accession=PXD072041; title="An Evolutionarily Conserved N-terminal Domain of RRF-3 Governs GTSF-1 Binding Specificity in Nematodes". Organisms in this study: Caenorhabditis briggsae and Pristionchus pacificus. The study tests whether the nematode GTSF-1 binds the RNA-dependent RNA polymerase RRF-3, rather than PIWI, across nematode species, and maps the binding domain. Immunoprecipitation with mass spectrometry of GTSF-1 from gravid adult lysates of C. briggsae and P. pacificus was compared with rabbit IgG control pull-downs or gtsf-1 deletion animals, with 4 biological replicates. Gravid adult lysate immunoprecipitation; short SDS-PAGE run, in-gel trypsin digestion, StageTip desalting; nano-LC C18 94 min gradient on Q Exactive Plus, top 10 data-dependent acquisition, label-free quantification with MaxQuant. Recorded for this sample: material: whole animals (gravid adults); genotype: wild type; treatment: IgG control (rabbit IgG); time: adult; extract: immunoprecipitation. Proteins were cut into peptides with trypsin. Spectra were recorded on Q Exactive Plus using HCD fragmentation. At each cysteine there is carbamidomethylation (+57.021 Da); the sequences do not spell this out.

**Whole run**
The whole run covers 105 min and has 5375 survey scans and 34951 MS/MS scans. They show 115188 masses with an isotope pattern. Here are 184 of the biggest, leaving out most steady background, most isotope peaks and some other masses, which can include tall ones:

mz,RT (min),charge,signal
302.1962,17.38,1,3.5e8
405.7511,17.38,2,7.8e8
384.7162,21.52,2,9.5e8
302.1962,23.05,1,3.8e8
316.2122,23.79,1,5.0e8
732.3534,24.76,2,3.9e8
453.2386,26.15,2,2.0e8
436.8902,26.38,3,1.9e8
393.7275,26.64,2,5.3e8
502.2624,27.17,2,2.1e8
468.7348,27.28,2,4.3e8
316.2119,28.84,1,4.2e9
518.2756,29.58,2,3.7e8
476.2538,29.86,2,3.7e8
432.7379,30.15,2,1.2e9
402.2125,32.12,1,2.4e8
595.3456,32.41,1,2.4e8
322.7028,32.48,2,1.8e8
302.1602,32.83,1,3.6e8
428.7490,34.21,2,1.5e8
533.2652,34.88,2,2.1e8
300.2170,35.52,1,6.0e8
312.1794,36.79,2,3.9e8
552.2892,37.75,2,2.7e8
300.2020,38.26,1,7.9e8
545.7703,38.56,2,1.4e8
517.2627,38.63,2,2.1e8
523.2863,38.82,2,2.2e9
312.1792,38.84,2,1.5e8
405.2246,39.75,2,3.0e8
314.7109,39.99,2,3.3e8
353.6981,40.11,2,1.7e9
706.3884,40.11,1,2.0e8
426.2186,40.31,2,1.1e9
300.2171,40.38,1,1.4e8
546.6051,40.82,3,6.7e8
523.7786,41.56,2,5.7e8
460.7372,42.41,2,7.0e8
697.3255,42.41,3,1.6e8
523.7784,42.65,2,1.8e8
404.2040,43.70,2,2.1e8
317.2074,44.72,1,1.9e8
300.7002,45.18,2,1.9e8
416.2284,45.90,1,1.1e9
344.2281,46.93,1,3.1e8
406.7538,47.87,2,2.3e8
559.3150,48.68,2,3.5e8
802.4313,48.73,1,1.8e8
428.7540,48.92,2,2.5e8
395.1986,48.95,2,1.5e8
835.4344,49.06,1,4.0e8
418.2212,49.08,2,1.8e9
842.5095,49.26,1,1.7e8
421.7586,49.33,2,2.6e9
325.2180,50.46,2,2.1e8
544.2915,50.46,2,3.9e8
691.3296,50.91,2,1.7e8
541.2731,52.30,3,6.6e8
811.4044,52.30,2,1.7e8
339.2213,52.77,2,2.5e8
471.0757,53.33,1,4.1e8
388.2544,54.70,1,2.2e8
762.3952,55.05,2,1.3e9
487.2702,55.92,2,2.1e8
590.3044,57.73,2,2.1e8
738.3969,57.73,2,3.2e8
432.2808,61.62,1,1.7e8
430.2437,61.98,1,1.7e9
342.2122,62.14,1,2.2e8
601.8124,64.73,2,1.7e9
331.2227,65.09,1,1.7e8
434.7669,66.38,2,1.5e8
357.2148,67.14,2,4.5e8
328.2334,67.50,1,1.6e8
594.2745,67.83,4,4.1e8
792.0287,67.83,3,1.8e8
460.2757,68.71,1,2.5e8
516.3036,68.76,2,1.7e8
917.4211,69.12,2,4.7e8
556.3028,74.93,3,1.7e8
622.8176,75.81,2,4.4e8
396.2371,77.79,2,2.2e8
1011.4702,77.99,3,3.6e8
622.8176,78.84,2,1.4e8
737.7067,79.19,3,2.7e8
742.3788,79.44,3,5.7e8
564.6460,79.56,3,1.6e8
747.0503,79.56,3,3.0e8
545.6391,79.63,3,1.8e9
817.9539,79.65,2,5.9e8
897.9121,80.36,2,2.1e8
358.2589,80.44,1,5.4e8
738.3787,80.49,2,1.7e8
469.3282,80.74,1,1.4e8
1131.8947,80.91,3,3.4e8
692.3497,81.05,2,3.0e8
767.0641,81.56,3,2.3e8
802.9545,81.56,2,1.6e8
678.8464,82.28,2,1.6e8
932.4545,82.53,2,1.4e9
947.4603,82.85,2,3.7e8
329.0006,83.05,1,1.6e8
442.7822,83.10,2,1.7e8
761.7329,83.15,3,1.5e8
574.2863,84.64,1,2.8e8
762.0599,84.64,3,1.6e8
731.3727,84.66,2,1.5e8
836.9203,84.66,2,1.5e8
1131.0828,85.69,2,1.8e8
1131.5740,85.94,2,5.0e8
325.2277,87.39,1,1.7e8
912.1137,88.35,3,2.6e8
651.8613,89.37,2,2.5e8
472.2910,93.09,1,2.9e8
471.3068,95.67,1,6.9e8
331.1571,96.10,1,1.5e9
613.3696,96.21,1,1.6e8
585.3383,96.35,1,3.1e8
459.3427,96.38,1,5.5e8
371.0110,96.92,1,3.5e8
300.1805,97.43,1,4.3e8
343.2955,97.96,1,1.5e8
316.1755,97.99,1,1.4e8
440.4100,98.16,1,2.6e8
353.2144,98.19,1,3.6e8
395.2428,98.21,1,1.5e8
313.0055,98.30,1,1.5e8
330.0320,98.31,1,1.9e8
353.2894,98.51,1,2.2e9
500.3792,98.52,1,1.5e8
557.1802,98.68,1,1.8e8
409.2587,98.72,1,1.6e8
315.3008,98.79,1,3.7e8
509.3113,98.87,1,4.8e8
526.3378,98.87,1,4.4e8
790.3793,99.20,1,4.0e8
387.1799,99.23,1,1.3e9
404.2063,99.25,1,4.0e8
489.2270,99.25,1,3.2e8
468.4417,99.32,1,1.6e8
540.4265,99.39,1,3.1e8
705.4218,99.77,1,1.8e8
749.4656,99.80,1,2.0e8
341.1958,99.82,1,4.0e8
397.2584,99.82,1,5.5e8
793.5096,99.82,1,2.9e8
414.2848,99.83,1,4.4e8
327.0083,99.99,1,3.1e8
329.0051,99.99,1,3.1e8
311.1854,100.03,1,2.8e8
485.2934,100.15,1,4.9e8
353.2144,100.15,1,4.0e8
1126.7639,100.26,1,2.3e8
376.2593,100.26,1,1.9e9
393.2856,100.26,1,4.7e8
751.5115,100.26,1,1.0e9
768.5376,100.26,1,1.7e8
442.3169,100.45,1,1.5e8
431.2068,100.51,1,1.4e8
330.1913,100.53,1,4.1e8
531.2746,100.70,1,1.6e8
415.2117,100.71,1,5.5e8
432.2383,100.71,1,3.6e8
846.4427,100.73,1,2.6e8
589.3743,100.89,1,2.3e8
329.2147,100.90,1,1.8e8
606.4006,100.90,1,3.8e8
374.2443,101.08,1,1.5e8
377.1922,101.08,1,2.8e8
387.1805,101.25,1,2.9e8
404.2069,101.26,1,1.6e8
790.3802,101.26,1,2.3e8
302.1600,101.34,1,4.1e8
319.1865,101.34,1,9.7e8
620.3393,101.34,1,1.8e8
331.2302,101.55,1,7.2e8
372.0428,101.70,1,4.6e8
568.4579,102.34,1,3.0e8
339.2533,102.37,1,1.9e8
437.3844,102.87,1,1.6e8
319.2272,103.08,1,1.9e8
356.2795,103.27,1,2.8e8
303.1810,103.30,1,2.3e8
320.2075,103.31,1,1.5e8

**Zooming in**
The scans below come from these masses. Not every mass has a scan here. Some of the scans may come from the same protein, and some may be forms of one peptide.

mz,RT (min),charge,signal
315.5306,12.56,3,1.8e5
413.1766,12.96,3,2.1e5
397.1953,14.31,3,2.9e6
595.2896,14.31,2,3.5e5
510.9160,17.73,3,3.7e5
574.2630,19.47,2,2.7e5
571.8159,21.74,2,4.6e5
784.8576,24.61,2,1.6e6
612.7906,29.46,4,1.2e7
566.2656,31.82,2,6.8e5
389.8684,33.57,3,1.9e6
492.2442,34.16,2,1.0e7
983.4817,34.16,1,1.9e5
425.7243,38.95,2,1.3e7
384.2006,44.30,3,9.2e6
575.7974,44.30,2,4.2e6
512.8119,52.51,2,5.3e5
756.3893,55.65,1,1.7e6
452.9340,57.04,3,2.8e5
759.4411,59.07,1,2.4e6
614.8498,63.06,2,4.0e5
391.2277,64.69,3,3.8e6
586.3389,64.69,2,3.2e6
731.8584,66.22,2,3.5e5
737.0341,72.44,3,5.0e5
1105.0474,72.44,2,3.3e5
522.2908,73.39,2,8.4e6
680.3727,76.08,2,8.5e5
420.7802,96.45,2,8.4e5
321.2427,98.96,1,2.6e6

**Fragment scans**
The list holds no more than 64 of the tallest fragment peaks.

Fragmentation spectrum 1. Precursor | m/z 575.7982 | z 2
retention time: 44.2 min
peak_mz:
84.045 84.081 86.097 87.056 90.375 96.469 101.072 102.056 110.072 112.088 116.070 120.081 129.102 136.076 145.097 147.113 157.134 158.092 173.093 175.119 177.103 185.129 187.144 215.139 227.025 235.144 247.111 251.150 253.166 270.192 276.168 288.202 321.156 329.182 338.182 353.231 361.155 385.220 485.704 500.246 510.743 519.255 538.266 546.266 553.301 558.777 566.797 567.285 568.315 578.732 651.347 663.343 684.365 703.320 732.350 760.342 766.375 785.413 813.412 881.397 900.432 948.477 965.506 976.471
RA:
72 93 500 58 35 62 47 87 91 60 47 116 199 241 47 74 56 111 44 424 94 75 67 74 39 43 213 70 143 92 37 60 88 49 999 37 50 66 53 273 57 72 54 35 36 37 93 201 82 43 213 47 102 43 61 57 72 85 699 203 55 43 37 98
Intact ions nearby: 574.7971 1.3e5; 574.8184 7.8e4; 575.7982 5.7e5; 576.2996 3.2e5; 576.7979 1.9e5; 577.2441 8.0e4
Proposed sequence: LRDDLAEYR (almost certain)
Source protein: Uncharacterized protein (WBGene00305167, A0A8R1ZCF7, Pristionchus pacificus)
Annotated peaks:
m/z 84.045: imm E-H2O
m/z 86.097: imm L/I
m/z 102.056: imm E
m/z 112.088: imm R-NH3
m/z 136.076: imm Y
m/z 157.134: int. LA-CO
m/z 158.092: y1-NH3
m/z 175.119: y1
m/z 185.129: int. LA
m/z 253.166: b2-NH3
m/z 270.192: b2
m/z 321.156: y2-NH3
m/z 338.182: y2
m/z 385.220: b3
m/z 500.246: b4
m/z 510.743: y8-NH3²⁺
m/z 519.255: y8²⁺
m/z 538.266: y4
m/z 566.797: p-H2O²⁺
m/z 567.285: p-NH3²⁺
m/z 651.347: y5
m/z 684.365: b6
m/z 766.375: y6
m/z 785.413: a7
m/z 813.412: b7
m/z 881.397: y7
m/z 948.477: a8
m/z 976.471: b8

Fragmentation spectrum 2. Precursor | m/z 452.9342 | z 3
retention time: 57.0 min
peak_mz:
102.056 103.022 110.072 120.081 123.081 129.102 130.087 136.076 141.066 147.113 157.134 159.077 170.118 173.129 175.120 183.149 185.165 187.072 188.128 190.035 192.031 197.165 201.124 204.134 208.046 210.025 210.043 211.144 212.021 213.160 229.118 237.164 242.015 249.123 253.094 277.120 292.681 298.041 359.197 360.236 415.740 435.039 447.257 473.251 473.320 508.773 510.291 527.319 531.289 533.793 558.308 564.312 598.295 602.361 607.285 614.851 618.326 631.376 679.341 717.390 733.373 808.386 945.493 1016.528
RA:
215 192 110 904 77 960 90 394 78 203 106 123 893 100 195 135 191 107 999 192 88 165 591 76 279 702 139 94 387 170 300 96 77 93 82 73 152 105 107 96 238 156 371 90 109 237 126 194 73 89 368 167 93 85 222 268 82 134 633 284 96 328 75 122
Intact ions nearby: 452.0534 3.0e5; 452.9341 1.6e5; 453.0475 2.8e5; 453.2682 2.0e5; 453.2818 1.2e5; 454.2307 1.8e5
Proposed sequence: KLVADLDELRGK (almost certain)
Source protein: Uncharacterized protein (WBGene00305167, A0A8R1ZCF7, Pristionchus pacificus)
Annotated peaks:
m/z 102.056: imm E
m/z 129.102: y1-H2O
m/z 130.087: y1-NH3
m/z 147.113: y1
m/z 204.134: y2
m/z 237.164: y4²⁺
m/z 292.681: y5-H2O²⁺
m/z 359.197: y6²⁺
m/z 360.236: y3
m/z 415.740: y7²⁺
m/z 447.257: p-NH3³⁺
m/z 473.251: y8²⁺
m/z 473.320: y4
m/z 508.773: y9²⁺
m/z 510.291: b5-NH3
m/z 527.319: b5
m/z 558.308: y10²⁺
m/z 602.361: y5
m/z 614.851: y11²⁺
m/z 717.390: y6
m/z 945.493: y8

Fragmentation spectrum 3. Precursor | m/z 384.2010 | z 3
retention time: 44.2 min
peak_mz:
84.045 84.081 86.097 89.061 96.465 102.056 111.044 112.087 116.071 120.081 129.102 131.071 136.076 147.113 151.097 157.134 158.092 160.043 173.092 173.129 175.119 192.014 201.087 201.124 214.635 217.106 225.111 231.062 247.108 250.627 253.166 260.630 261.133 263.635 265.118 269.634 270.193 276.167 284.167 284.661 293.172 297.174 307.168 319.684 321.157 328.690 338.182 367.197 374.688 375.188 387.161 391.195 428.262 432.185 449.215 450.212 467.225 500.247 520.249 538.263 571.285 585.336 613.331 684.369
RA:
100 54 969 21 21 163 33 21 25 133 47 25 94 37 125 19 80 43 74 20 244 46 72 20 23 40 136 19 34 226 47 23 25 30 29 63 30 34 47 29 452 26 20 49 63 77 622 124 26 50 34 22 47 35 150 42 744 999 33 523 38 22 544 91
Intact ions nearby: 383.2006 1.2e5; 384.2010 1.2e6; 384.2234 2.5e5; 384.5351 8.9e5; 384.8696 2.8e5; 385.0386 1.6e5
Same neutral mass as scan 1, at another charge and at about the same time. Recurring here: scan 1's b2, b4, b6, y1, y2 and y4.
Proposed sequence: LRDDLAEYR (almost certain)
Source protein: Uncharacterized protein (WBGene00305167, A0A8R1ZCF7, Pristionchus pacificus)
Annotated peaks:
m/z 84.045: imm E-H2O
m/z 86.097: imm L/I
m/z 102.056: imm E
m/z 112.087: imm R-NH3
m/z 136.076: imm Y
m/z 158.092: y1-NH3
m/z 173.092: int. AE-CO
m/z 175.119: y1
m/z 201.087: int. AE
m/z 225.111: y3-H2O²⁺
m/z 231.062: int. DD
m/z 250.627: b4²⁺
m/z 253.166: b2-NH3
m/z 260.630: y4-H2O²⁺
m/z 269.634: y4²⁺
m/z 270.193: b2
m/z 307.168: b5²⁺
m/z 321.157: y2-NH3
m/z 338.182: y2
m/z 374.688: y6-H2O²⁺
m/z 387.161: int. RDD
m/z 449.215: y3-H2O
m/z 467.225: y3
m/z 500.247: b4
m/z 520.249: y4-H2O
m/z 538.263: y4
m/z 585.336: a5
m/z 613.331: b5
m/z 684.369: b6

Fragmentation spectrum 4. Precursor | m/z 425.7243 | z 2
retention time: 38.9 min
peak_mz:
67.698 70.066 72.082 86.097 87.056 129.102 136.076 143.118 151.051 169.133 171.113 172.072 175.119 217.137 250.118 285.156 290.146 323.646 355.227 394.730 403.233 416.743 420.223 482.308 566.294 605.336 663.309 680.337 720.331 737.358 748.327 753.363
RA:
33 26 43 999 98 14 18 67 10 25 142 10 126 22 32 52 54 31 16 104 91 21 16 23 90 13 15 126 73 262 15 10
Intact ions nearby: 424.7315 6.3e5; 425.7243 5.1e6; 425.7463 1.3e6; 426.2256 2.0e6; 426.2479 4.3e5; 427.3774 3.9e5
Proposed sequence: LGNYIDR (almost certain)
Source protein: Uncharacterized protein (WBGene00305167, A0A8R1ZCF7, Pristionchus pacificus)
Annotated peaks:
m/z 86.097: imm L/I
m/z 87.056: imm N
m/z 136.076: imm Y
m/z 143.118: a2
m/z 171.113: b2
m/z 172.072: int. GN
m/z 175.119: y1
m/z 285.156: b3
m/z 290.146: y2
m/z 403.233: y3
m/z 566.294: y4
m/z 663.309: y5-NH3
m/z 680.337: y5
m/z 720.331: y6-NH3
m/z 737.358: y6

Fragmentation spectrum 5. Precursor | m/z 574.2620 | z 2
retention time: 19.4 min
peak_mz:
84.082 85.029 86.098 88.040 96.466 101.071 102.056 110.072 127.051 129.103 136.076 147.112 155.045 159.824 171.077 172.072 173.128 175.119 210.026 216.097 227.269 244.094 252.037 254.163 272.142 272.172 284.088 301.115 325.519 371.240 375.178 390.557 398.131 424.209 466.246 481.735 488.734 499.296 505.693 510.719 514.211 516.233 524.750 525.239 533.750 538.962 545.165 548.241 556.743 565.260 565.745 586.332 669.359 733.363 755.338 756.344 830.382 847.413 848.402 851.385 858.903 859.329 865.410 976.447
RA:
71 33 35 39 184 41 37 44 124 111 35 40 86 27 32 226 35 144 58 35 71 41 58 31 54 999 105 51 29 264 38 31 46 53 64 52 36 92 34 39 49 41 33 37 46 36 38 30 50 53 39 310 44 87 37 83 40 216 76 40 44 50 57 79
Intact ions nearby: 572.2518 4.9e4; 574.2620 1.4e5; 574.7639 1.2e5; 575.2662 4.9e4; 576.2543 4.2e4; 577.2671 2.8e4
Proposed sequence: GNENM[Oxidation]SQVPR (almost certain)
Source protein: Xaa-Pro dipeptidase (WBGene00111152, A0A2A6C423, Pristionchus pacificus)
Annotated peaks:
m/z 101.071: imm Q
m/z 102.056: imm E
m/z 155.045: b2-NH3
m/z 172.072: b2
m/z 175.119: y1
m/z 216.097: int. SQ
m/z 244.094: int. NE
m/z 254.163: y2-H2O
m/z 272.172: y2
m/z 284.088: b3-NH3
m/z 301.115: b3
m/z 371.240: y3
m/z 398.131: b4-NH3
m/z 424.209: y7²⁺
m/z 488.734: y8²⁺
m/z 499.296: y4
m/z 545.165: b5-NH3
m/z 565.260: p-H2O²⁺
m/z 565.745: p-NH3²⁺
m/z 586.332: y5
m/z 733.363: y6
m/z 830.382: y7-NH3
m/z 847.413: y7
m/z 859.329: b8-NH3
m/z 976.447: y8

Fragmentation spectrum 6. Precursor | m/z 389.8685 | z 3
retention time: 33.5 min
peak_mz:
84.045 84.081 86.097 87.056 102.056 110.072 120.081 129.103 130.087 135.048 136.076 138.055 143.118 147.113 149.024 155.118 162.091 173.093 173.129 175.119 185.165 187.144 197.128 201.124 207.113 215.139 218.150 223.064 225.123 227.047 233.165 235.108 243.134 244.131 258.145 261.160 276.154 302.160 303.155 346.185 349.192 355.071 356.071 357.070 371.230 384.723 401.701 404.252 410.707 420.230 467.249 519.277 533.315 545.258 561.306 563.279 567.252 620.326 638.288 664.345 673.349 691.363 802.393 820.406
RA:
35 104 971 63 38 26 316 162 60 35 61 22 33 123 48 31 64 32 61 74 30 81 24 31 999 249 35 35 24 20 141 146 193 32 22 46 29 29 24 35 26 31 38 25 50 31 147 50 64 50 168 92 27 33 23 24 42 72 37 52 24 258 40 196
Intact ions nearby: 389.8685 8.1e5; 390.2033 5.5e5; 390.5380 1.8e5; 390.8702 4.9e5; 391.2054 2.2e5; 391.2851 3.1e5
Proposed sequence: SFLEATDKEK (about even) or SFIEATDKEK (about even)
I/L variants: identical fragment masses.
Source protein: Uncharacterized protein (WBGene00305167, A0A8R1ZCF7, Pristionchus pacificus)
Annotated peaks under the best match:
m/z 84.045: imm E-H2O
m/z 84.081: imm K-NH3
m/z 86.097: imm L/I
m/z 102.056: imm E
m/z 120.081: imm F
m/z 129.103: y1-H2O
m/z 130.087: y1-NH3
m/z 147.113: y1
m/z 173.093: int. AT
m/z 207.113: a2
m/z 215.139: int. LE-CO
m/z 225.123: int. LE-H2O
m/z 233.165: int. FL-CO
m/z 235.108: b2
m/z 243.134: int. LE
m/z 244.131: int. DK
m/z 258.145: y2-H2O
m/z 261.160: int. FL
m/z 276.154: y2
m/z 346.185: y6²⁺
m/z 401.701: y7-H2O²⁺
m/z 404.252: y3
m/z 410.707: y7²⁺
m/z 467.249: y8²⁺
m/z 519.277: y4
m/z 620.326: y5
m/z 673.349: y6-H2O
m/z 691.363: y6
m/z 802.393: y7-H2O
m/z 820.406: y7

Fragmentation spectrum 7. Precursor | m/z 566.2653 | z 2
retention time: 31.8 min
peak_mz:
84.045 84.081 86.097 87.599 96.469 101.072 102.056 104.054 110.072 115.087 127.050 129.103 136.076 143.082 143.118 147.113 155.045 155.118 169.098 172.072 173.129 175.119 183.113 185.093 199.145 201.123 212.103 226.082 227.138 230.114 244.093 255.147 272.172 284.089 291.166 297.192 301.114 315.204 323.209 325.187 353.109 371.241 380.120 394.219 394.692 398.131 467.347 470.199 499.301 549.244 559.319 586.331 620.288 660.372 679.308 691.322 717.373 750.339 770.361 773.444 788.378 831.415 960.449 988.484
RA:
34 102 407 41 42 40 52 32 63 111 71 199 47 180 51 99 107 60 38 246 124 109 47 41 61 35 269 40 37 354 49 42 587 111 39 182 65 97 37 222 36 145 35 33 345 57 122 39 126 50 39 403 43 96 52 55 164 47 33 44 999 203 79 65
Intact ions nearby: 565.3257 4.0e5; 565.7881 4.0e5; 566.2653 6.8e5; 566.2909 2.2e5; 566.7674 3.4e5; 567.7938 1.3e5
Relative to scan 5, this peptide measures about 15.99 Da lighter. Shared peaks include that scan's b2, b3, y1, y2, y3, y4 and y5. Shifted by that mass: scan 5's y6 to 717.373, y7 to 831.415, y8 to 960.449.
Proposed sequence: GNENMSQVPR (almost certain)
Source protein: Xaa-Pro dipeptidase (WBGene00111152, A0A2A6C423, Pristionchus pacificus)
Annotated peaks:
m/z 84.045: imm E-H2O
m/z 101.072: imm Q
m/z 102.056: imm E
m/z 104.054: imm M
m/z 155.045: b2-NH3
m/z 172.072: b2
m/z 175.119: y1
m/z 255.147: y2-NH3
m/z 272.172: y2
m/z 284.089: b3-NH3
m/z 301.114: b3
m/z 325.187: int. QVP
m/z 371.241: y3
m/z 398.131: b4-NH3
m/z 499.301: y4
m/z 586.331: y5
m/z 717.373: y6
m/z 831.415: y7
m/z 960.449: y8
Looks chimeric with: AASIPAAEESGK, charge 2, m/z 565.79; its peaks: b2 143.082, y1 147.113, b3 230.114, y3 291.166, y6 620.288, y7 691.322, y8 788.378

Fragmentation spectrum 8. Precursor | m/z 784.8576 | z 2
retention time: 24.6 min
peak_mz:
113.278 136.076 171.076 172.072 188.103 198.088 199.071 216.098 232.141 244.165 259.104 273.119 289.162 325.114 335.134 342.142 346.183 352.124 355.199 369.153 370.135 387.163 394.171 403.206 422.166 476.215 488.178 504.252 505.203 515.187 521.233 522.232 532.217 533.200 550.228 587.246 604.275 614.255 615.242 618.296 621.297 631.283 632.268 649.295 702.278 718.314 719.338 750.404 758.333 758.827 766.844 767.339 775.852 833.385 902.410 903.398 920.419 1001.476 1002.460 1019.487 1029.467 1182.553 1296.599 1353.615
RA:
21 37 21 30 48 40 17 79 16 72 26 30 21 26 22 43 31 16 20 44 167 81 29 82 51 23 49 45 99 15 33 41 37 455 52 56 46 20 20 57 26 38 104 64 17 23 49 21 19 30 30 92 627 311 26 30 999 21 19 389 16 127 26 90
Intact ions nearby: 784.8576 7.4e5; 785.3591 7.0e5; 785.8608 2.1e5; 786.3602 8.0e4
Proposed sequence: QSGNYVSGGTNTGGGGR (almost certain)
Source protein: Uncharacterized protein (WBGene00305167, A0A8R1ZCF7, Pristionchus pacificus)
Annotated peaks:
m/z 136.076: imm Y
m/z 172.072: int. GN
m/z 188.103: a2
m/z 198.088: b2-H2O
m/z 199.071: b2-NH3
m/z 216.098: b2
m/z 232.141: y2
m/z 259.104: int. SGN
m/z 273.119: b3
m/z 289.162: y3
m/z 335.134: int. GNY
m/z 346.183: y4
m/z 369.153: b4-H2O
m/z 370.135: b4-NH3
m/z 387.163: b4
m/z 403.206: y5
m/z 422.166: int. SGNY
m/z 504.252: y6
m/z 522.232: a5
m/z 532.217: b5-H2O
m/z 533.200: b5-NH3
m/z 550.228: b5
m/z 618.296: y7
m/z 621.297: a6
m/z 631.283: b6-H2O
m/z 632.268: b6-NH3
m/z 649.295: b6
m/z 718.314: b7-H2O
m/z 719.338: y8
m/z 775.852: p-H2O²⁺
m/z 833.385: y10
m/z 902.410: y11-H2O
m/z 903.398: y11-NH3
m/z 920.419: y11
m/z 1001.476: y12-H2O
m/z 1002.460: y12-NH3
m/z 1019.487: y12
m/z 1182.553: y13
m/z 1296.599: y14
m/z 1353.615: y15

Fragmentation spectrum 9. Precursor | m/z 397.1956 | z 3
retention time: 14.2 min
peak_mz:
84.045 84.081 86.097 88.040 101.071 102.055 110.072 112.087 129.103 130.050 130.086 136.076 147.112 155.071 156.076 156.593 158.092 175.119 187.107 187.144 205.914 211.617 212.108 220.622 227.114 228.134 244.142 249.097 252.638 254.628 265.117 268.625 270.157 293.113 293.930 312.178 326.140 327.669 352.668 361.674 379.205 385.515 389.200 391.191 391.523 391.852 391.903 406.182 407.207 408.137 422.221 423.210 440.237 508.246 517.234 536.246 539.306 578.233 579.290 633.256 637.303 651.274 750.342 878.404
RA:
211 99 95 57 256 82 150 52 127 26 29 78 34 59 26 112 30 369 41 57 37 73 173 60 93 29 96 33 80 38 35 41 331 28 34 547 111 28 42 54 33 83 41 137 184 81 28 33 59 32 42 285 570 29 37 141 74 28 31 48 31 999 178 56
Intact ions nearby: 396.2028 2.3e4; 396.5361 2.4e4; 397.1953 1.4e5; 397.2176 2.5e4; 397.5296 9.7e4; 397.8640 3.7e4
Proposed sequence: SRYEDVQHR (almost certain)
Source protein: Uncharacterized protein (WBGene00305167, A0A8R1ZCF7, Pristionchus pacificus)
Annotated peaks:
m/z 84.045: imm E-H2O
m/z 88.040: imm D
m/z 101.071: imm Q
m/z 102.055: imm E
m/z 110.072: imm H
m/z 112.087: imm R-NH3
m/z 136.076: imm Y
m/z 156.593: y2²⁺
m/z 158.092: y1-NH3
m/z 175.119: y1
m/z 212.108: y3-NH3²⁺
m/z 220.622: y3²⁺
m/z 227.114: b2-NH3
m/z 228.134: int. VQ
m/z 244.142: b2
m/z 265.117: int. YE-CO
m/z 268.625: b4²⁺
m/z 270.157: y4²⁺
m/z 293.113: int. YE
m/z 312.178: y2
m/z 326.140: b5²⁺
m/z 327.669: y5²⁺
m/z 379.205: a3
m/z 391.191: p-H2O³⁺
m/z 391.523: p-NH3³⁺
m/z 407.207: b3
m/z 408.137: int. YED
m/z 423.210: y3-NH3
m/z 440.237: y3
m/z 536.246: b4
m/z 539.306: y4
m/z 637.303: y5-NH3
m/z 651.274: b5
m/z 750.342: b6
m/z 878.404: b7

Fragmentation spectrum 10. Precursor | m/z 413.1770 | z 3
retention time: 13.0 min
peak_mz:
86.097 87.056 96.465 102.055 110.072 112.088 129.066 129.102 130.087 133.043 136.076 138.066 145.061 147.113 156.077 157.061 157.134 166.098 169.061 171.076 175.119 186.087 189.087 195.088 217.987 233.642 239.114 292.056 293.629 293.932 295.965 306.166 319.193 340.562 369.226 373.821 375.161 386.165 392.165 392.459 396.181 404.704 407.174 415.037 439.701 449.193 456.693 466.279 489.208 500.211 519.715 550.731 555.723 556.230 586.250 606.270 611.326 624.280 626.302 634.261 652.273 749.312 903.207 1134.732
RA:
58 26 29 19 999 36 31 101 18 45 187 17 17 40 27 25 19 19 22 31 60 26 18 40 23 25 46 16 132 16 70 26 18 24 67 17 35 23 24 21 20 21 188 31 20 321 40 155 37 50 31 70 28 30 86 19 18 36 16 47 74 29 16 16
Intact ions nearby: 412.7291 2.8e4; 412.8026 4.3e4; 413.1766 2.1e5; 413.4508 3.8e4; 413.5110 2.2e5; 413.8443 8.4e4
Proposed sequence: HTSYYHGGCR (almost certain)
Source protein: Xaa-Pro dipeptidase (WBGene00111152, A0A2A6C423, Pristionchus pacificus)
Annotated peaks:
m/z 110.072: imm H
m/z 112.088: imm R-NH3
m/z 133.043: imm C(cam)
m/z 136.076: imm Y
m/z 171.076: int. TS-H2O
m/z 175.119: y1
m/z 189.087: int. TS
m/z 195.088: int. HG
m/z 239.114: b2
m/z 293.629: y5²⁺
m/z 375.161: y6²⁺
m/z 386.165: b6-H2O²⁺
m/z 407.174: p-H2O³⁺
m/z 449.193: y4
m/z 456.693: y7²⁺
m/z 489.208: b4
m/z 500.211: y8²⁺
m/z 550.731: y9²⁺
m/z 586.250: y5
m/z 624.280: a5
m/z 634.261: b5-H2O
m/z 652.273: b5
m/z 749.312: y6

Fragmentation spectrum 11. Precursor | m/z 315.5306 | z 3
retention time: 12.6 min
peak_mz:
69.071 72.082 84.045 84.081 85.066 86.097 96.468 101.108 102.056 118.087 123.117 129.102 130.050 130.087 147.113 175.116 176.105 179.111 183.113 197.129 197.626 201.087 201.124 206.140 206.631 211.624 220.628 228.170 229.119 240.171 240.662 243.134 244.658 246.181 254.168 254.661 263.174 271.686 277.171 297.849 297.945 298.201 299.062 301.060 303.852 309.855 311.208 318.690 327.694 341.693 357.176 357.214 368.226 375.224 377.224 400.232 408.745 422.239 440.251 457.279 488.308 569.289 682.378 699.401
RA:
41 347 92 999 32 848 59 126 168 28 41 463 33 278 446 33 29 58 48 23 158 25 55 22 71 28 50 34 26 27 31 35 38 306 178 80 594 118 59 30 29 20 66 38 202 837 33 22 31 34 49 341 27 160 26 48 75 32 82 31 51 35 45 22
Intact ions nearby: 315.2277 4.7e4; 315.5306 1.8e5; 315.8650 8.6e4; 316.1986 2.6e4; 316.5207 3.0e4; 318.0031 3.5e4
Proposed sequence: KKAEIEVK (almost certain)
Source protein: Uncharacterized protein (WBGene00305167, A0A8R1ZCF7, Pristionchus pacificus)
Annotated peaks:
m/z 72.082: imm V
m/z 84.045: imm E-H2O
m/z 84.081: imm K-NH3
m/z 86.097: imm L/I
m/z 101.108: a1
m/z 102.056: imm E
m/z 129.102: b2²⁺
m/z 130.087: y1-NH3
m/z 147.113: y1
m/z 179.111: y3-H2O²⁺
m/z 201.087: int. AE
m/z 201.124: int. EV-CO
m/z 220.628: b4-NH3²⁺
m/z 228.170: y2-H2O
m/z 229.119: int. EV
m/z 240.171: b2-NH3
m/z 243.134: int. EI
m/z 244.658: y4²⁺
m/z 246.181: y2
m/z 277.171: b5-NH3²⁺
m/z 309.855: p-NH3³⁺
m/z 311.208: b3-NH3
m/z 341.693: b6-NH3²⁺
m/z 357.214: y3-H2O
m/z 375.224: y3
m/z 400.232: y7-NH3²⁺
m/z 408.745: y7²⁺
m/z 440.251: b4-NH3
m/z 457.279: b4
m/z 488.308: y4
m/z 682.378: b6-NH3
m/z 699.401: b6

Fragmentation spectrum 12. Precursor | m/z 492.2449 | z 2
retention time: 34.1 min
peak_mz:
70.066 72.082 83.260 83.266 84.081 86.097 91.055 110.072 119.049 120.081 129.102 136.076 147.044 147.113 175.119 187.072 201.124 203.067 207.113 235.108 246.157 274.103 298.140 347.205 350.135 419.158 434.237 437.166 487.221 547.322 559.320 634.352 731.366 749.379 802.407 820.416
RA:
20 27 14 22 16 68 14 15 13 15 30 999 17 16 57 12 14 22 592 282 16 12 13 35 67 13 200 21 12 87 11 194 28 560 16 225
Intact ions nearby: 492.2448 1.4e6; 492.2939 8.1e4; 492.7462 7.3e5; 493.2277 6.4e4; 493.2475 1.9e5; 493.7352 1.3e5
Proposed sequence: YADSLSTAR (almost certain)
Source protein: Uncharacterized protein (WBGene00305167, A0A8R1ZCF7, Pristionchus pacificus)
Annotated peaks:
m/z 86.097: imm L/I
m/z 136.076: imm Y
m/z 175.119: y1
m/z 187.072: int. AD
m/z 201.124: int. SL
m/z 203.067: int. DS
m/z 207.113: a2
m/z 235.108: b2
m/z 246.157: y2
m/z 274.103: int. ADS
m/z 347.205: y3
m/z 350.135: b3
m/z 419.158: b4-H2O
m/z 434.237: y4
m/z 437.166: b4
m/z 547.322: y5
m/z 634.352: y6
m/z 731.366: y7-H2O
m/z 749.379: y7
m/z 802.407: y8-H2O
m/z 820.416: y8

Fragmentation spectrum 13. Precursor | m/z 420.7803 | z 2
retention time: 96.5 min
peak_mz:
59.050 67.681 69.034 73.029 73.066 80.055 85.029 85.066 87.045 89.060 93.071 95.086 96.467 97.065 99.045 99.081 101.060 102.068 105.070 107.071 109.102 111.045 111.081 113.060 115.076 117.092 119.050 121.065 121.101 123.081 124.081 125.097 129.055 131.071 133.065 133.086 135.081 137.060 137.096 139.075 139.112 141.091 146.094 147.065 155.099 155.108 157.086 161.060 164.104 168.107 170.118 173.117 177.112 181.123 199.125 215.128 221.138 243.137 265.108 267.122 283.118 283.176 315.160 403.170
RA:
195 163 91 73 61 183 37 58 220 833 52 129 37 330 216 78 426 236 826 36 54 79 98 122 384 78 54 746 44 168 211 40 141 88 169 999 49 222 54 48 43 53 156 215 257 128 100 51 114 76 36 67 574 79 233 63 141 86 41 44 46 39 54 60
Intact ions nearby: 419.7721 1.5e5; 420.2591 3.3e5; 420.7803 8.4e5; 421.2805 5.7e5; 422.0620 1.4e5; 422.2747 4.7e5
Proposed sequence: unidentified

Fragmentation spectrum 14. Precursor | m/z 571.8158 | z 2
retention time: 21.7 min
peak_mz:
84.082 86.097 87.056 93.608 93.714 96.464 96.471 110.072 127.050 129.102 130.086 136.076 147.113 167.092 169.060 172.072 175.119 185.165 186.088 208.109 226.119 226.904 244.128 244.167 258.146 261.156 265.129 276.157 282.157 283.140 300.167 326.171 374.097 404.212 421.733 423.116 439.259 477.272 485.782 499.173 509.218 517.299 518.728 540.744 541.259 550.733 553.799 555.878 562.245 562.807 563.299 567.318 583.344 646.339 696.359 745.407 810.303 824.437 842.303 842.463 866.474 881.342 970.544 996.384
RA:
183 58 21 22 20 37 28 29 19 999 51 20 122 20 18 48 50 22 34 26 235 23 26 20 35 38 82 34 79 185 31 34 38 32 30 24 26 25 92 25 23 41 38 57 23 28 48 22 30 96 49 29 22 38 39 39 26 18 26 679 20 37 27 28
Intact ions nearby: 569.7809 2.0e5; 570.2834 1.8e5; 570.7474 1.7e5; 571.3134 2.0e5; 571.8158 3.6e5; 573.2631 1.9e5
Proposed sequence: no reliable match

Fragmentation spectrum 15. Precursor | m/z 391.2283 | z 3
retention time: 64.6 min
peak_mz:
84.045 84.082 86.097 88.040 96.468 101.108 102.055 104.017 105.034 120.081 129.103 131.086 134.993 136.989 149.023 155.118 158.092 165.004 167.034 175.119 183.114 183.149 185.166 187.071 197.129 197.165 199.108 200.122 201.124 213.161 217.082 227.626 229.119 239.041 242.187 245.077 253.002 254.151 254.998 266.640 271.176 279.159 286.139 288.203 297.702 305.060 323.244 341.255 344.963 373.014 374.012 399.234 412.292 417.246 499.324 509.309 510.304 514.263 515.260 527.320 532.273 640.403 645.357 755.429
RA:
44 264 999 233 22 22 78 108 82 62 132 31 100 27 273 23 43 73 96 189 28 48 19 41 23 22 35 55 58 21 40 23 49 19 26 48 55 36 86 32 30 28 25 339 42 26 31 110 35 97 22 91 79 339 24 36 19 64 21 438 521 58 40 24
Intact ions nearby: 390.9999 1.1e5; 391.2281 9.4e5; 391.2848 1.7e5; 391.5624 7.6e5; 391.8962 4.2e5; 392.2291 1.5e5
Compared with scan 2, this peptide measures about 185.12 Da lighter. Shared peaks include scan 2's b5. Shifted by that mass, divided by the ion's charge: that scan's y3 to 175.119 (y1 here), y4 to 288.203 (y2 here), y5 to 417.246 (y3 here), y6 to 532.273 (y4 here), y6²⁺ to 266.640 (y4²⁺ here).
Proposed sequence: KLVADLDELR (almost certain)
Source protein: Uncharacterized protein (WBGene00305167, A0A8R1ZCF7, Pristionchus pacificus)
Annotated peaks:
m/z 84.045: imm E-H2O
m/z 84.082: imm K-NH3
m/z 86.097: imm L/I
m/z 88.040: imm D
m/z 101.108: a1
m/z 102.055: imm E
m/z 158.092: y1-NH3
m/z 175.119: y1
m/z 185.166: int. LV-CO
m/z 187.071: int. AD
m/z 200.122: y3-H2O²⁺
m/z 201.124: int. DL-CO
m/z 213.161: int. LV
m/z 217.082: int. DE-CO
m/z 229.119: int. DL
m/z 242.187: b2
m/z 245.077: int. DE
m/z 266.640: y4²⁺
m/z 271.176: y2-NH3
m/z 286.139: int. VAD
m/z 288.203: y2
m/z 323.244: b3-H2O
m/z 341.255: b3
m/z 399.234: y3-H2O
m/z 412.292: b4
m/z 417.246: y3
m/z 499.324: a5
m/z 509.309: b5-H2O
m/z 514.263: y4-H2O
m/z 527.320: b5
m/z 532.273: y4
m/z 640.403: b6
m/z 645.357: y5
m/z 755.429: b7

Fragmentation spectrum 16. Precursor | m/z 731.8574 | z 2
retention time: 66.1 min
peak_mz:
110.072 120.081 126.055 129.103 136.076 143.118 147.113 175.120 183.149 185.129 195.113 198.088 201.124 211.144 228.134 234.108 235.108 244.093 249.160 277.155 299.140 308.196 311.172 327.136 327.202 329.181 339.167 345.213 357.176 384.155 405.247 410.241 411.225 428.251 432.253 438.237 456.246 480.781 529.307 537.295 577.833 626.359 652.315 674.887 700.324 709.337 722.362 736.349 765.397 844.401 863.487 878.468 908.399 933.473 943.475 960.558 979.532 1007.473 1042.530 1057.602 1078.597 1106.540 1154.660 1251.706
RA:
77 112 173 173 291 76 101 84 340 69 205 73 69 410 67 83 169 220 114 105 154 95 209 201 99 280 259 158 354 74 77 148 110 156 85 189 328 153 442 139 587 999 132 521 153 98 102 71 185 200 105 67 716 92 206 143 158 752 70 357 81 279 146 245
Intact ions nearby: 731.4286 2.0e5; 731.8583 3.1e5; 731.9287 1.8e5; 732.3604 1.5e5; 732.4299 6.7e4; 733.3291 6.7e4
Proposed sequence: EGGLVVGDVDEM[Oxidation]VK (highly likely)
Source protein: Xaa-Pro dipeptidase (WBGene00111152, A0A2A6C423, Pristionchus pacificus)
Annotated peaks:
m/z 129.103: y1-H2O
m/z 147.113: y1
m/z 228.134: int. GGL
m/z 244.093: b3
m/z 327.202: int. GGLV
m/z 329.181: a4
m/z 339.167: b4-H2O
m/z 357.176: b4
m/z 428.251: a5
m/z 438.237: b5-H2O
m/z 456.246: b5
m/z 736.349: y6
m/z 844.401: y8-CH4SO
m/z 908.399: y8
m/z 943.475: y9-CH4SO
m/z 1007.473: y9
m/z 1106.540: y10

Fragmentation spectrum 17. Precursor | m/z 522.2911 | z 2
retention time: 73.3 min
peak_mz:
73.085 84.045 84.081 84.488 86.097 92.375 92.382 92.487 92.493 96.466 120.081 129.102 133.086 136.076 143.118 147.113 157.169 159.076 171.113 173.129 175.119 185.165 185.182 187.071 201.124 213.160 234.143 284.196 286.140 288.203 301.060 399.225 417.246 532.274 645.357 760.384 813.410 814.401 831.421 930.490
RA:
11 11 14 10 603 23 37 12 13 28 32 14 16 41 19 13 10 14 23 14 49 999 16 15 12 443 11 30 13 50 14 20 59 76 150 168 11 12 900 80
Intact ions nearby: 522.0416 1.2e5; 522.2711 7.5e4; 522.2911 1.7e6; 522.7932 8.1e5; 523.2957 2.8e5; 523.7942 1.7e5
Compared with scan 15, the neutral mass is about 128.10 Da lighter. Shared peaks include scan 15's y1, y2, y3, y4 and y5. Shifted by that mass: that scan's b3 to 213.160 (b2 here), b4 to 284.196 (b3 here), b5 to 399.225 (b4 here).
Proposed sequence: LVADLDELR (almost certain)
Source protein: Uncharacterized protein (WBGene00305167, A0A8R1ZCF7, Pristionchus pacificus)
Annotated peaks:
m/z 84.045: imm E-H2O
m/z 86.097: imm L/I
m/z 143.118: int. VA-CO
m/z 159.076: int. AD-CO
m/z 171.113: int. VA
m/z 175.119: y1
m/z 185.165: a2
m/z 187.071: int. AD
m/z 213.160: b2
m/z 284.196: b3
m/z 286.140: int. VAD
m/z 288.203: y2
m/z 399.225: b4
m/z 417.246: y3
m/z 532.274: y4
m/z 645.357: y5
m/z 760.384: y6
m/z 813.410: y7-H2O
m/z 814.401: y7-NH3
m/z 831.421: y7
m/z 930.490: y8

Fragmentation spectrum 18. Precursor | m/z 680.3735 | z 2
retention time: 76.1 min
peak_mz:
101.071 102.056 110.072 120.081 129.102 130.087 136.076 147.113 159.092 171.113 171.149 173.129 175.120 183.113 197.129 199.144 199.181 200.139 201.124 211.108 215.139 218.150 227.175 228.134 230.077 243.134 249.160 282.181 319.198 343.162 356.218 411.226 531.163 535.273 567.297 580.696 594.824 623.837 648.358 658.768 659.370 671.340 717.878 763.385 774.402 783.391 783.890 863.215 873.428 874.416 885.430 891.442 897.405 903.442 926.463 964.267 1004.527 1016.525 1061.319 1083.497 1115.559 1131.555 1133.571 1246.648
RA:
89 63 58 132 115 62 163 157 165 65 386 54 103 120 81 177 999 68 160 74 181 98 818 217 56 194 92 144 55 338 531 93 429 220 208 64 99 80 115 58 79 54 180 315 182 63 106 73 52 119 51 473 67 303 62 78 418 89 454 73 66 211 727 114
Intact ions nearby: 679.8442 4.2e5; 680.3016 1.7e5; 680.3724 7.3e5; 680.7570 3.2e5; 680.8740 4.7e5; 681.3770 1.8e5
Proposed sequence: ILEIQDISETAK (almost certain)
Source protein: Amino acid transporter (WBGene00282305, A0A8R1V1D9, Pristionchus pacificus)
Annotated peaks:
m/z 101.071: imm Q
m/z 102.056: imm E
m/z 129.102: y1-H2O
m/z 130.087: y1-NH3
m/z 147.113: y1
m/z 199.181: a2
m/z 200.139: y2-H2O
m/z 201.124: y2-NH3
m/z 215.139: int. LE-CO
m/z 218.150: y2
m/z 227.175: b2
m/z 243.134: int. LE
m/z 319.198: y3
m/z 356.218: b3
m/z 535.273: y5
m/z 623.837: y11²⁺
m/z 648.358: y6
m/z 763.385: y7
m/z 873.428: y8-H2O
m/z 874.416: y8-NH3
m/z 891.442: y8
m/z 1004.527: y9
m/z 1115.559: y10-H2O
m/z 1133.571: y10
m/z 1246.648: y11

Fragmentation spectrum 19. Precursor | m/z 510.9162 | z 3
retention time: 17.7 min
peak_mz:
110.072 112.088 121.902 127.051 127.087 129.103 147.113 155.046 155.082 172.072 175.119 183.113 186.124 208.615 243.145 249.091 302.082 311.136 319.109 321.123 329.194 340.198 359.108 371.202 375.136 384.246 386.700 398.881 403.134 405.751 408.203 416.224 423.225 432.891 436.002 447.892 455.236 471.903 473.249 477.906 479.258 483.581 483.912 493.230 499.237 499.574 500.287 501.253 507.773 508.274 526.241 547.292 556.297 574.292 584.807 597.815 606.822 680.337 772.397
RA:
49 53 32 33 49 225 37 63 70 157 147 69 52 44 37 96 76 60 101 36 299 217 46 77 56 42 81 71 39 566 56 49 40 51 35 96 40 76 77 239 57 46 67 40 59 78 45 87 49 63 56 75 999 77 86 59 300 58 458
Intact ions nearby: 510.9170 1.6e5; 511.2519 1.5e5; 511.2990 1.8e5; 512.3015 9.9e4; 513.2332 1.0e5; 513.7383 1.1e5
Proposed sequence: GNM[Oxidation]TPGGKPTTGPGSR (almost certain)
Source protein: Rheb-1 (WBGene00282717, A0A2A6BR52, Pristionchus pacificus)
Annotated peaks:
m/z 112.088: imm R-NH3
m/z 127.087: int. PG-CO
m/z 155.046: b2-NH3
m/z 155.082: int. PG
m/z 172.072: b2
m/z 175.119: y1
m/z 186.124: int. GK
m/z 208.615: y4²⁺
m/z 243.145: int. GGK
m/z 249.091: int. M[Oxidation]T
m/z 302.082: b3-NH3
m/z 319.109: b3
m/z 340.198: int. PGGK
m/z 386.700: y8²⁺
m/z 403.134: b4-NH3
m/z 416.224: y4
m/z 455.236: y5-H2O
m/z 473.249: y5
m/z 479.258: y10²⁺
m/z 507.773: y11²⁺
m/z 508.274: y11²⁺ M+1
m/z 547.292: y12-H2O²⁺
m/z 556.297: y12²⁺
m/z 574.292: y6
m/z 597.815: y13-H2O²⁺
m/z 606.822: y13²⁺
m/z 680.337: y14²⁺
m/z 772.397: y8

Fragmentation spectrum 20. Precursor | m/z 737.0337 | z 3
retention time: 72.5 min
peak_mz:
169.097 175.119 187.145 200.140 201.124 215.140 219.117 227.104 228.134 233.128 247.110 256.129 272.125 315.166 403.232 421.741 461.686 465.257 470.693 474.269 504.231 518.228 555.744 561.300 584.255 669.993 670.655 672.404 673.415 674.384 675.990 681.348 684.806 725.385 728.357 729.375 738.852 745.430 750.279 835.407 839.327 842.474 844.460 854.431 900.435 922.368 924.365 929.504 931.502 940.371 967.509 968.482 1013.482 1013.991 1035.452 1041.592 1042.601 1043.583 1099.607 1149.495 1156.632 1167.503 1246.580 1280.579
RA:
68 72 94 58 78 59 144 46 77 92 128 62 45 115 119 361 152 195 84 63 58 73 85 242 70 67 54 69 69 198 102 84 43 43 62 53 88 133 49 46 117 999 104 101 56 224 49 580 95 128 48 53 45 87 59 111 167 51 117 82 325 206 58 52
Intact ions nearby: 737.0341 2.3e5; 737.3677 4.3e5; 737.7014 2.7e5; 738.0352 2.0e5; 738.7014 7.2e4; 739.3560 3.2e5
Proposed sequence: M[Oxidation]VTEM[Oxidation]GSATIGGISPALSANAAK (almost certain)
Source protein: Uncharacterized protein (WBGene00305167, A0A8R1ZCF7, Pristionchus pacificus)
Annotated peaks:
m/z 169.097: int. PA
m/z 187.145: int. TI-CO
m/z 200.140: y2-H2O
m/z 201.124: y2-NH3
m/z 215.140: int. TI
m/z 219.117: a2
m/z 228.134: int. IGG
m/z 247.110: b2
m/z 256.129: int. SPA
m/z 315.166: int. GGIS
m/z 403.232: y4
m/z 421.741: y9²⁺
m/z 465.257: y10²⁺
m/z 474.269: y5
m/z 561.300: y6
m/z 674.384: y7
m/z 745.430: y8
m/z 750.279: b7-H2O
m/z 839.327: b8
m/z 842.474: y9
m/z 922.368: b9-H2O
m/z 929.504: y10
m/z 940.371: b9
m/z 1035.452: b10-H2O
m/z 1042.601: y11
m/z 1099.607: y12
m/z 1149.495: b12-H2O
m/z 1156.632: y13
m/z 1167.503: b12
m/z 1280.579: b13

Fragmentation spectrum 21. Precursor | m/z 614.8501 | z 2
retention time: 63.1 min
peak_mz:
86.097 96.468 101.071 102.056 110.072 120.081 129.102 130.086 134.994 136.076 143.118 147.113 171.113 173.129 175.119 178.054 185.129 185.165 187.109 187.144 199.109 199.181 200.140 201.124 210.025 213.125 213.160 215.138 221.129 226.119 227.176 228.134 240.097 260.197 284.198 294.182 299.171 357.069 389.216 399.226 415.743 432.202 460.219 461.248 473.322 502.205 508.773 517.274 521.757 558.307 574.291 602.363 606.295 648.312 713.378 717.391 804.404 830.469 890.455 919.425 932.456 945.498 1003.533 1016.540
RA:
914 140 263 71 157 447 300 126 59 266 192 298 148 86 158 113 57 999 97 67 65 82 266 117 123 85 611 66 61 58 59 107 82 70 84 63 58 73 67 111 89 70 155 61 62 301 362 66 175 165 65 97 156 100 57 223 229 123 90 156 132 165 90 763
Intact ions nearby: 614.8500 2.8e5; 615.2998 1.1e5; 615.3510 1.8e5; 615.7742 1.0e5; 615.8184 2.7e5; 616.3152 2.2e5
Against scan 2, this peptide measures about 128.10 Da lighter. The peaks in common include that scan's y1, y4, y5, y6, y7²⁺, y8, y9²⁺ and y10²⁺. Moved by the same mass: that scan's b5 to 399.226 (b4 here).
Proposed sequence: LVADLDELRGK (almost certain)
Source protein: Uncharacterized protein (WBGene00305167, A0A8R1ZCF7, Pristionchus pacificus)
Annotated peaks:
m/z 86.097: imm L/I
m/z 102.056: imm E
m/z 129.102: y1-H2O
m/z 130.086: y1-NH3
m/z 143.118: int. VA-CO
m/z 147.113: y1
m/z 171.113: int. VA
m/z 185.165: a2
m/z 187.109: y2-NH3
m/z 213.160: b2
m/z 284.198: b3
m/z 399.226: b4
m/z 415.743: y7²⁺
m/z 473.322: y4
m/z 508.773: y9²⁺
m/z 558.307: y10²⁺
m/z 602.363: y5
m/z 717.391: y6
m/z 830.469: y7
m/z 945.498: y8
m/z 1016.540: y9

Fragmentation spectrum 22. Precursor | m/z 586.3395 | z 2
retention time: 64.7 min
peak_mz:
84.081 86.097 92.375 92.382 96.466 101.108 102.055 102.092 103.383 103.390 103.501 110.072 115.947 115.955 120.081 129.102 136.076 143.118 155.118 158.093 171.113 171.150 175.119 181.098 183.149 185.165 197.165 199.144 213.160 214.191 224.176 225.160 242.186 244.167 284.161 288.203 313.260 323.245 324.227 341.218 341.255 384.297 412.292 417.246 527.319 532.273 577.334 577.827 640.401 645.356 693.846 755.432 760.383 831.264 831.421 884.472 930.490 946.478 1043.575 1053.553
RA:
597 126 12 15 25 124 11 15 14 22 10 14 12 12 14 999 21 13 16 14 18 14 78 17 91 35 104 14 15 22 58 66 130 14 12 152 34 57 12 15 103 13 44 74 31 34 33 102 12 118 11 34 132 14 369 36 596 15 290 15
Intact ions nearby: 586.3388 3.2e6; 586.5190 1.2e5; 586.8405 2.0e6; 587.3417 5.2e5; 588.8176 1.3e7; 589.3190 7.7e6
The same neutral mass as scan 15, at another charge and at about the same time. Shared peaks include that scan's b5, b6, b7, y1, y2, y3, y4 and y5.
Proposed sequence: KLVADLDELR (almost certain)
Source protein: Uncharacterized protein (WBGene00305167, A0A8R1ZCF7, Pristionchus pacificus)
Annotated peaks:
m/z 84.081: imm K-NH3
m/z 86.097: imm L/I
m/z 101.108: a1
m/z 102.055: imm E
m/z 143.118: int. VA-CO
m/z 158.093: y1-NH3
m/z 171.113: int. VA
m/z 175.119: y1
m/z 185.165: int. LV-CO
m/z 213.160: int. LV
m/z 214.191: a2
m/z 224.176: b2-H2O
m/z 225.160: b2-NH3
m/z 242.186: b2
m/z 288.203: y2
m/z 313.260: a3
m/z 323.245: b3-H2O
m/z 324.227: b3-NH3
m/z 341.255: b3
m/z 384.297: a4
m/z 412.292: b4
m/z 417.246: y3
m/z 527.319: b5
m/z 532.273: y4
m/z 577.334: p-H2O²⁺
m/z 577.827: p-NH3²⁺
m/z 640.401: b6
m/z 645.356: y5
m/z 755.432: b7
m/z 760.383: y6
m/z 831.421: y7
m/z 884.472: b8
m/z 930.490: y8
m/z 1043.575: y9

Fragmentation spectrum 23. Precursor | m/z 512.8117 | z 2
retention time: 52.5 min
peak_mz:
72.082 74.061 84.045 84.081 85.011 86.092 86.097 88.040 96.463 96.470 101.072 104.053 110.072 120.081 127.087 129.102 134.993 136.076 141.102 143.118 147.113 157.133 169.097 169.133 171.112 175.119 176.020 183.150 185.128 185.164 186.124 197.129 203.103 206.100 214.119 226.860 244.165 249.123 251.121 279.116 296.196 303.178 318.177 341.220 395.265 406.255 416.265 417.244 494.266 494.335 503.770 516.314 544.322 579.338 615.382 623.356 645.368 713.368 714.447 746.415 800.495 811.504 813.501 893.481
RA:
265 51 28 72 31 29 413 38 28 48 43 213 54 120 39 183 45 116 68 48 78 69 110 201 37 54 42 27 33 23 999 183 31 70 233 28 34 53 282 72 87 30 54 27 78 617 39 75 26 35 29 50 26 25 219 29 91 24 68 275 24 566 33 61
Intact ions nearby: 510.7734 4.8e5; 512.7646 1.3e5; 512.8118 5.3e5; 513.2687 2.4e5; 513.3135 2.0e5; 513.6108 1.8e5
Proposed sequence: NVPVVVVGNK (almost certain)
Source protein: Rheb-1 (WBGene00282717, A0A2A6BR52, Pristionchus pacificus)
Annotated peaks:
m/z 72.082: imm V
m/z 84.081: imm K-NH3
m/z 129.102: y1-H2O
m/z 147.113: y1
m/z 169.133: int. VP-CO
m/z 186.124: a2
m/z 197.129: int. VP
m/z 214.119: b2
m/z 296.196: int. VPV
m/z 318.177: y3
m/z 395.265: int. VPVV
m/z 406.255: y8²⁺
m/z 417.244: y4
m/z 494.335: int. PVVVV
m/z 516.314: y5
m/z 615.382: y6
m/z 714.447: y7
m/z 811.504: y8

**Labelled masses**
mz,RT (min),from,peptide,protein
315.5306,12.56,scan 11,KKAEIEVK,Uncharacterized protein (A0A8R1ZCF7)
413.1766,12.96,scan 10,HTSYYHGGCR,Xaa-Pro dipeptidase (A0A2A6C423)
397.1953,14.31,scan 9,SRYEDVQHR,Uncharacterized protein (A0A8R1ZCF7)
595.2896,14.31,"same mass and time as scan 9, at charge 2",SRYEDVQHR,Uncharacterized protein (A0A8R1ZCF7)
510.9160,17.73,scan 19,GNM[Oxidation]TPGGKPTTGPGSR,Rheb-1 (A0A2A6BR52)
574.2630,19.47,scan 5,GNENM[Oxidation]SQVPR,Xaa-Pro dipeptidase (A0A2A6C423)
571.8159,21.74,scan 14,unassigned,-
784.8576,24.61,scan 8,QSGNYVSGGTNTGGGGR,Uncharacterized protein (A0A8R1ZCF7)
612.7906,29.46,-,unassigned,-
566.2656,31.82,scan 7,GNENMSQVPR,Xaa-Pro dipeptidase (A0A2A6C423)
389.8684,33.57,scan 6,SFLEATDKEK (I or L uncertain),Uncharacterized protein (A0A8R1ZCF7)
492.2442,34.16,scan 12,YADSLSTAR,Uncharacterized protein (A0A8R1ZCF7)
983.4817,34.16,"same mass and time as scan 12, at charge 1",YADSLSTAR,Uncharacterized protein (A0A8R1ZCF7)
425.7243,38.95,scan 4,LGNYIDR,Uncharacterized protein (A0A8R1ZCF7)
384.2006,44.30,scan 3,LRDDLAEYR,Uncharacterized protein (A0A8R1ZCF7)
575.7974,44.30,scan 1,LRDDLAEYR,Uncharacterized protein (A0A8R1ZCF7)
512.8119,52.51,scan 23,NVPVVVVGNK,Rheb-1 (A0A2A6BR52)
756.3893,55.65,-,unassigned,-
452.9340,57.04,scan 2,KLVADLDELRGK,Uncharacterized protein (A0A8R1ZCF7)
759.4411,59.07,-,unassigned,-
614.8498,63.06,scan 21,LVADLDELRGK,Uncharacterized protein (A0A8R1ZCF7)
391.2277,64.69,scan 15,KLVADLDELR,Uncharacterized protein (A0A8R1ZCF7)
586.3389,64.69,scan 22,KLVADLDELR,Uncharacterized protein (A0A8R1ZCF7)
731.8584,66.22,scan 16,EGGLVVGDVDEM[Oxidation]VK,Xaa-Pro dipeptidase (A0A2A6C423)
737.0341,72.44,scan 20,M[Oxidation]VTEM[Oxidation]GSATIGGISPALSANAAK,Uncharacterized protein (A0A8R1ZCF7)
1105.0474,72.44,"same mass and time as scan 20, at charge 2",M[Oxidation]VTEM[Oxidation]GSATIGGISPALSANAAK,Uncharacterized protein (A0A8R1ZCF7)
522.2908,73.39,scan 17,LVADLDELR,Uncharacterized protein (A0A8R1ZCF7)
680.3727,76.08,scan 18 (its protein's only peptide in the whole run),ILEIQDISETAK,Amino acid transporter (A0A8R1V1D9) (rests on one peptide)
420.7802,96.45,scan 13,unassigned,-
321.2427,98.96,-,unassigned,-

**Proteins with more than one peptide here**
- Scans 1, 2, 3, 4, 6, 8, 9, 11, 12, 15, 17, 20, 21 and 22: 12 peptides of Uncharacterized protein (WBGene00305167, A0A8R1ZCF7, Pristionchus pacificus). These scans cover residues 30-46, 50-82, 92-98, 108-119, 131-139, 148-155 and 159-176 of its 589 residues.
- Scans 5, 7, 10 and 16: 3 peptides of Xaa-Pro dipeptidase (WBGene00111152, A0A2A6C423, Pristionchus pacificus). These scans cover residues 707-716, 822-835 and 941-950 of its 962 residues.
- Scans 19 and 23: 2 peptides of Rheb-1 (WBGene00282717, A0A2A6BR52, Pristionchus pacificus). These scans cover residues 145-154 and 263-278 of its 285 residues.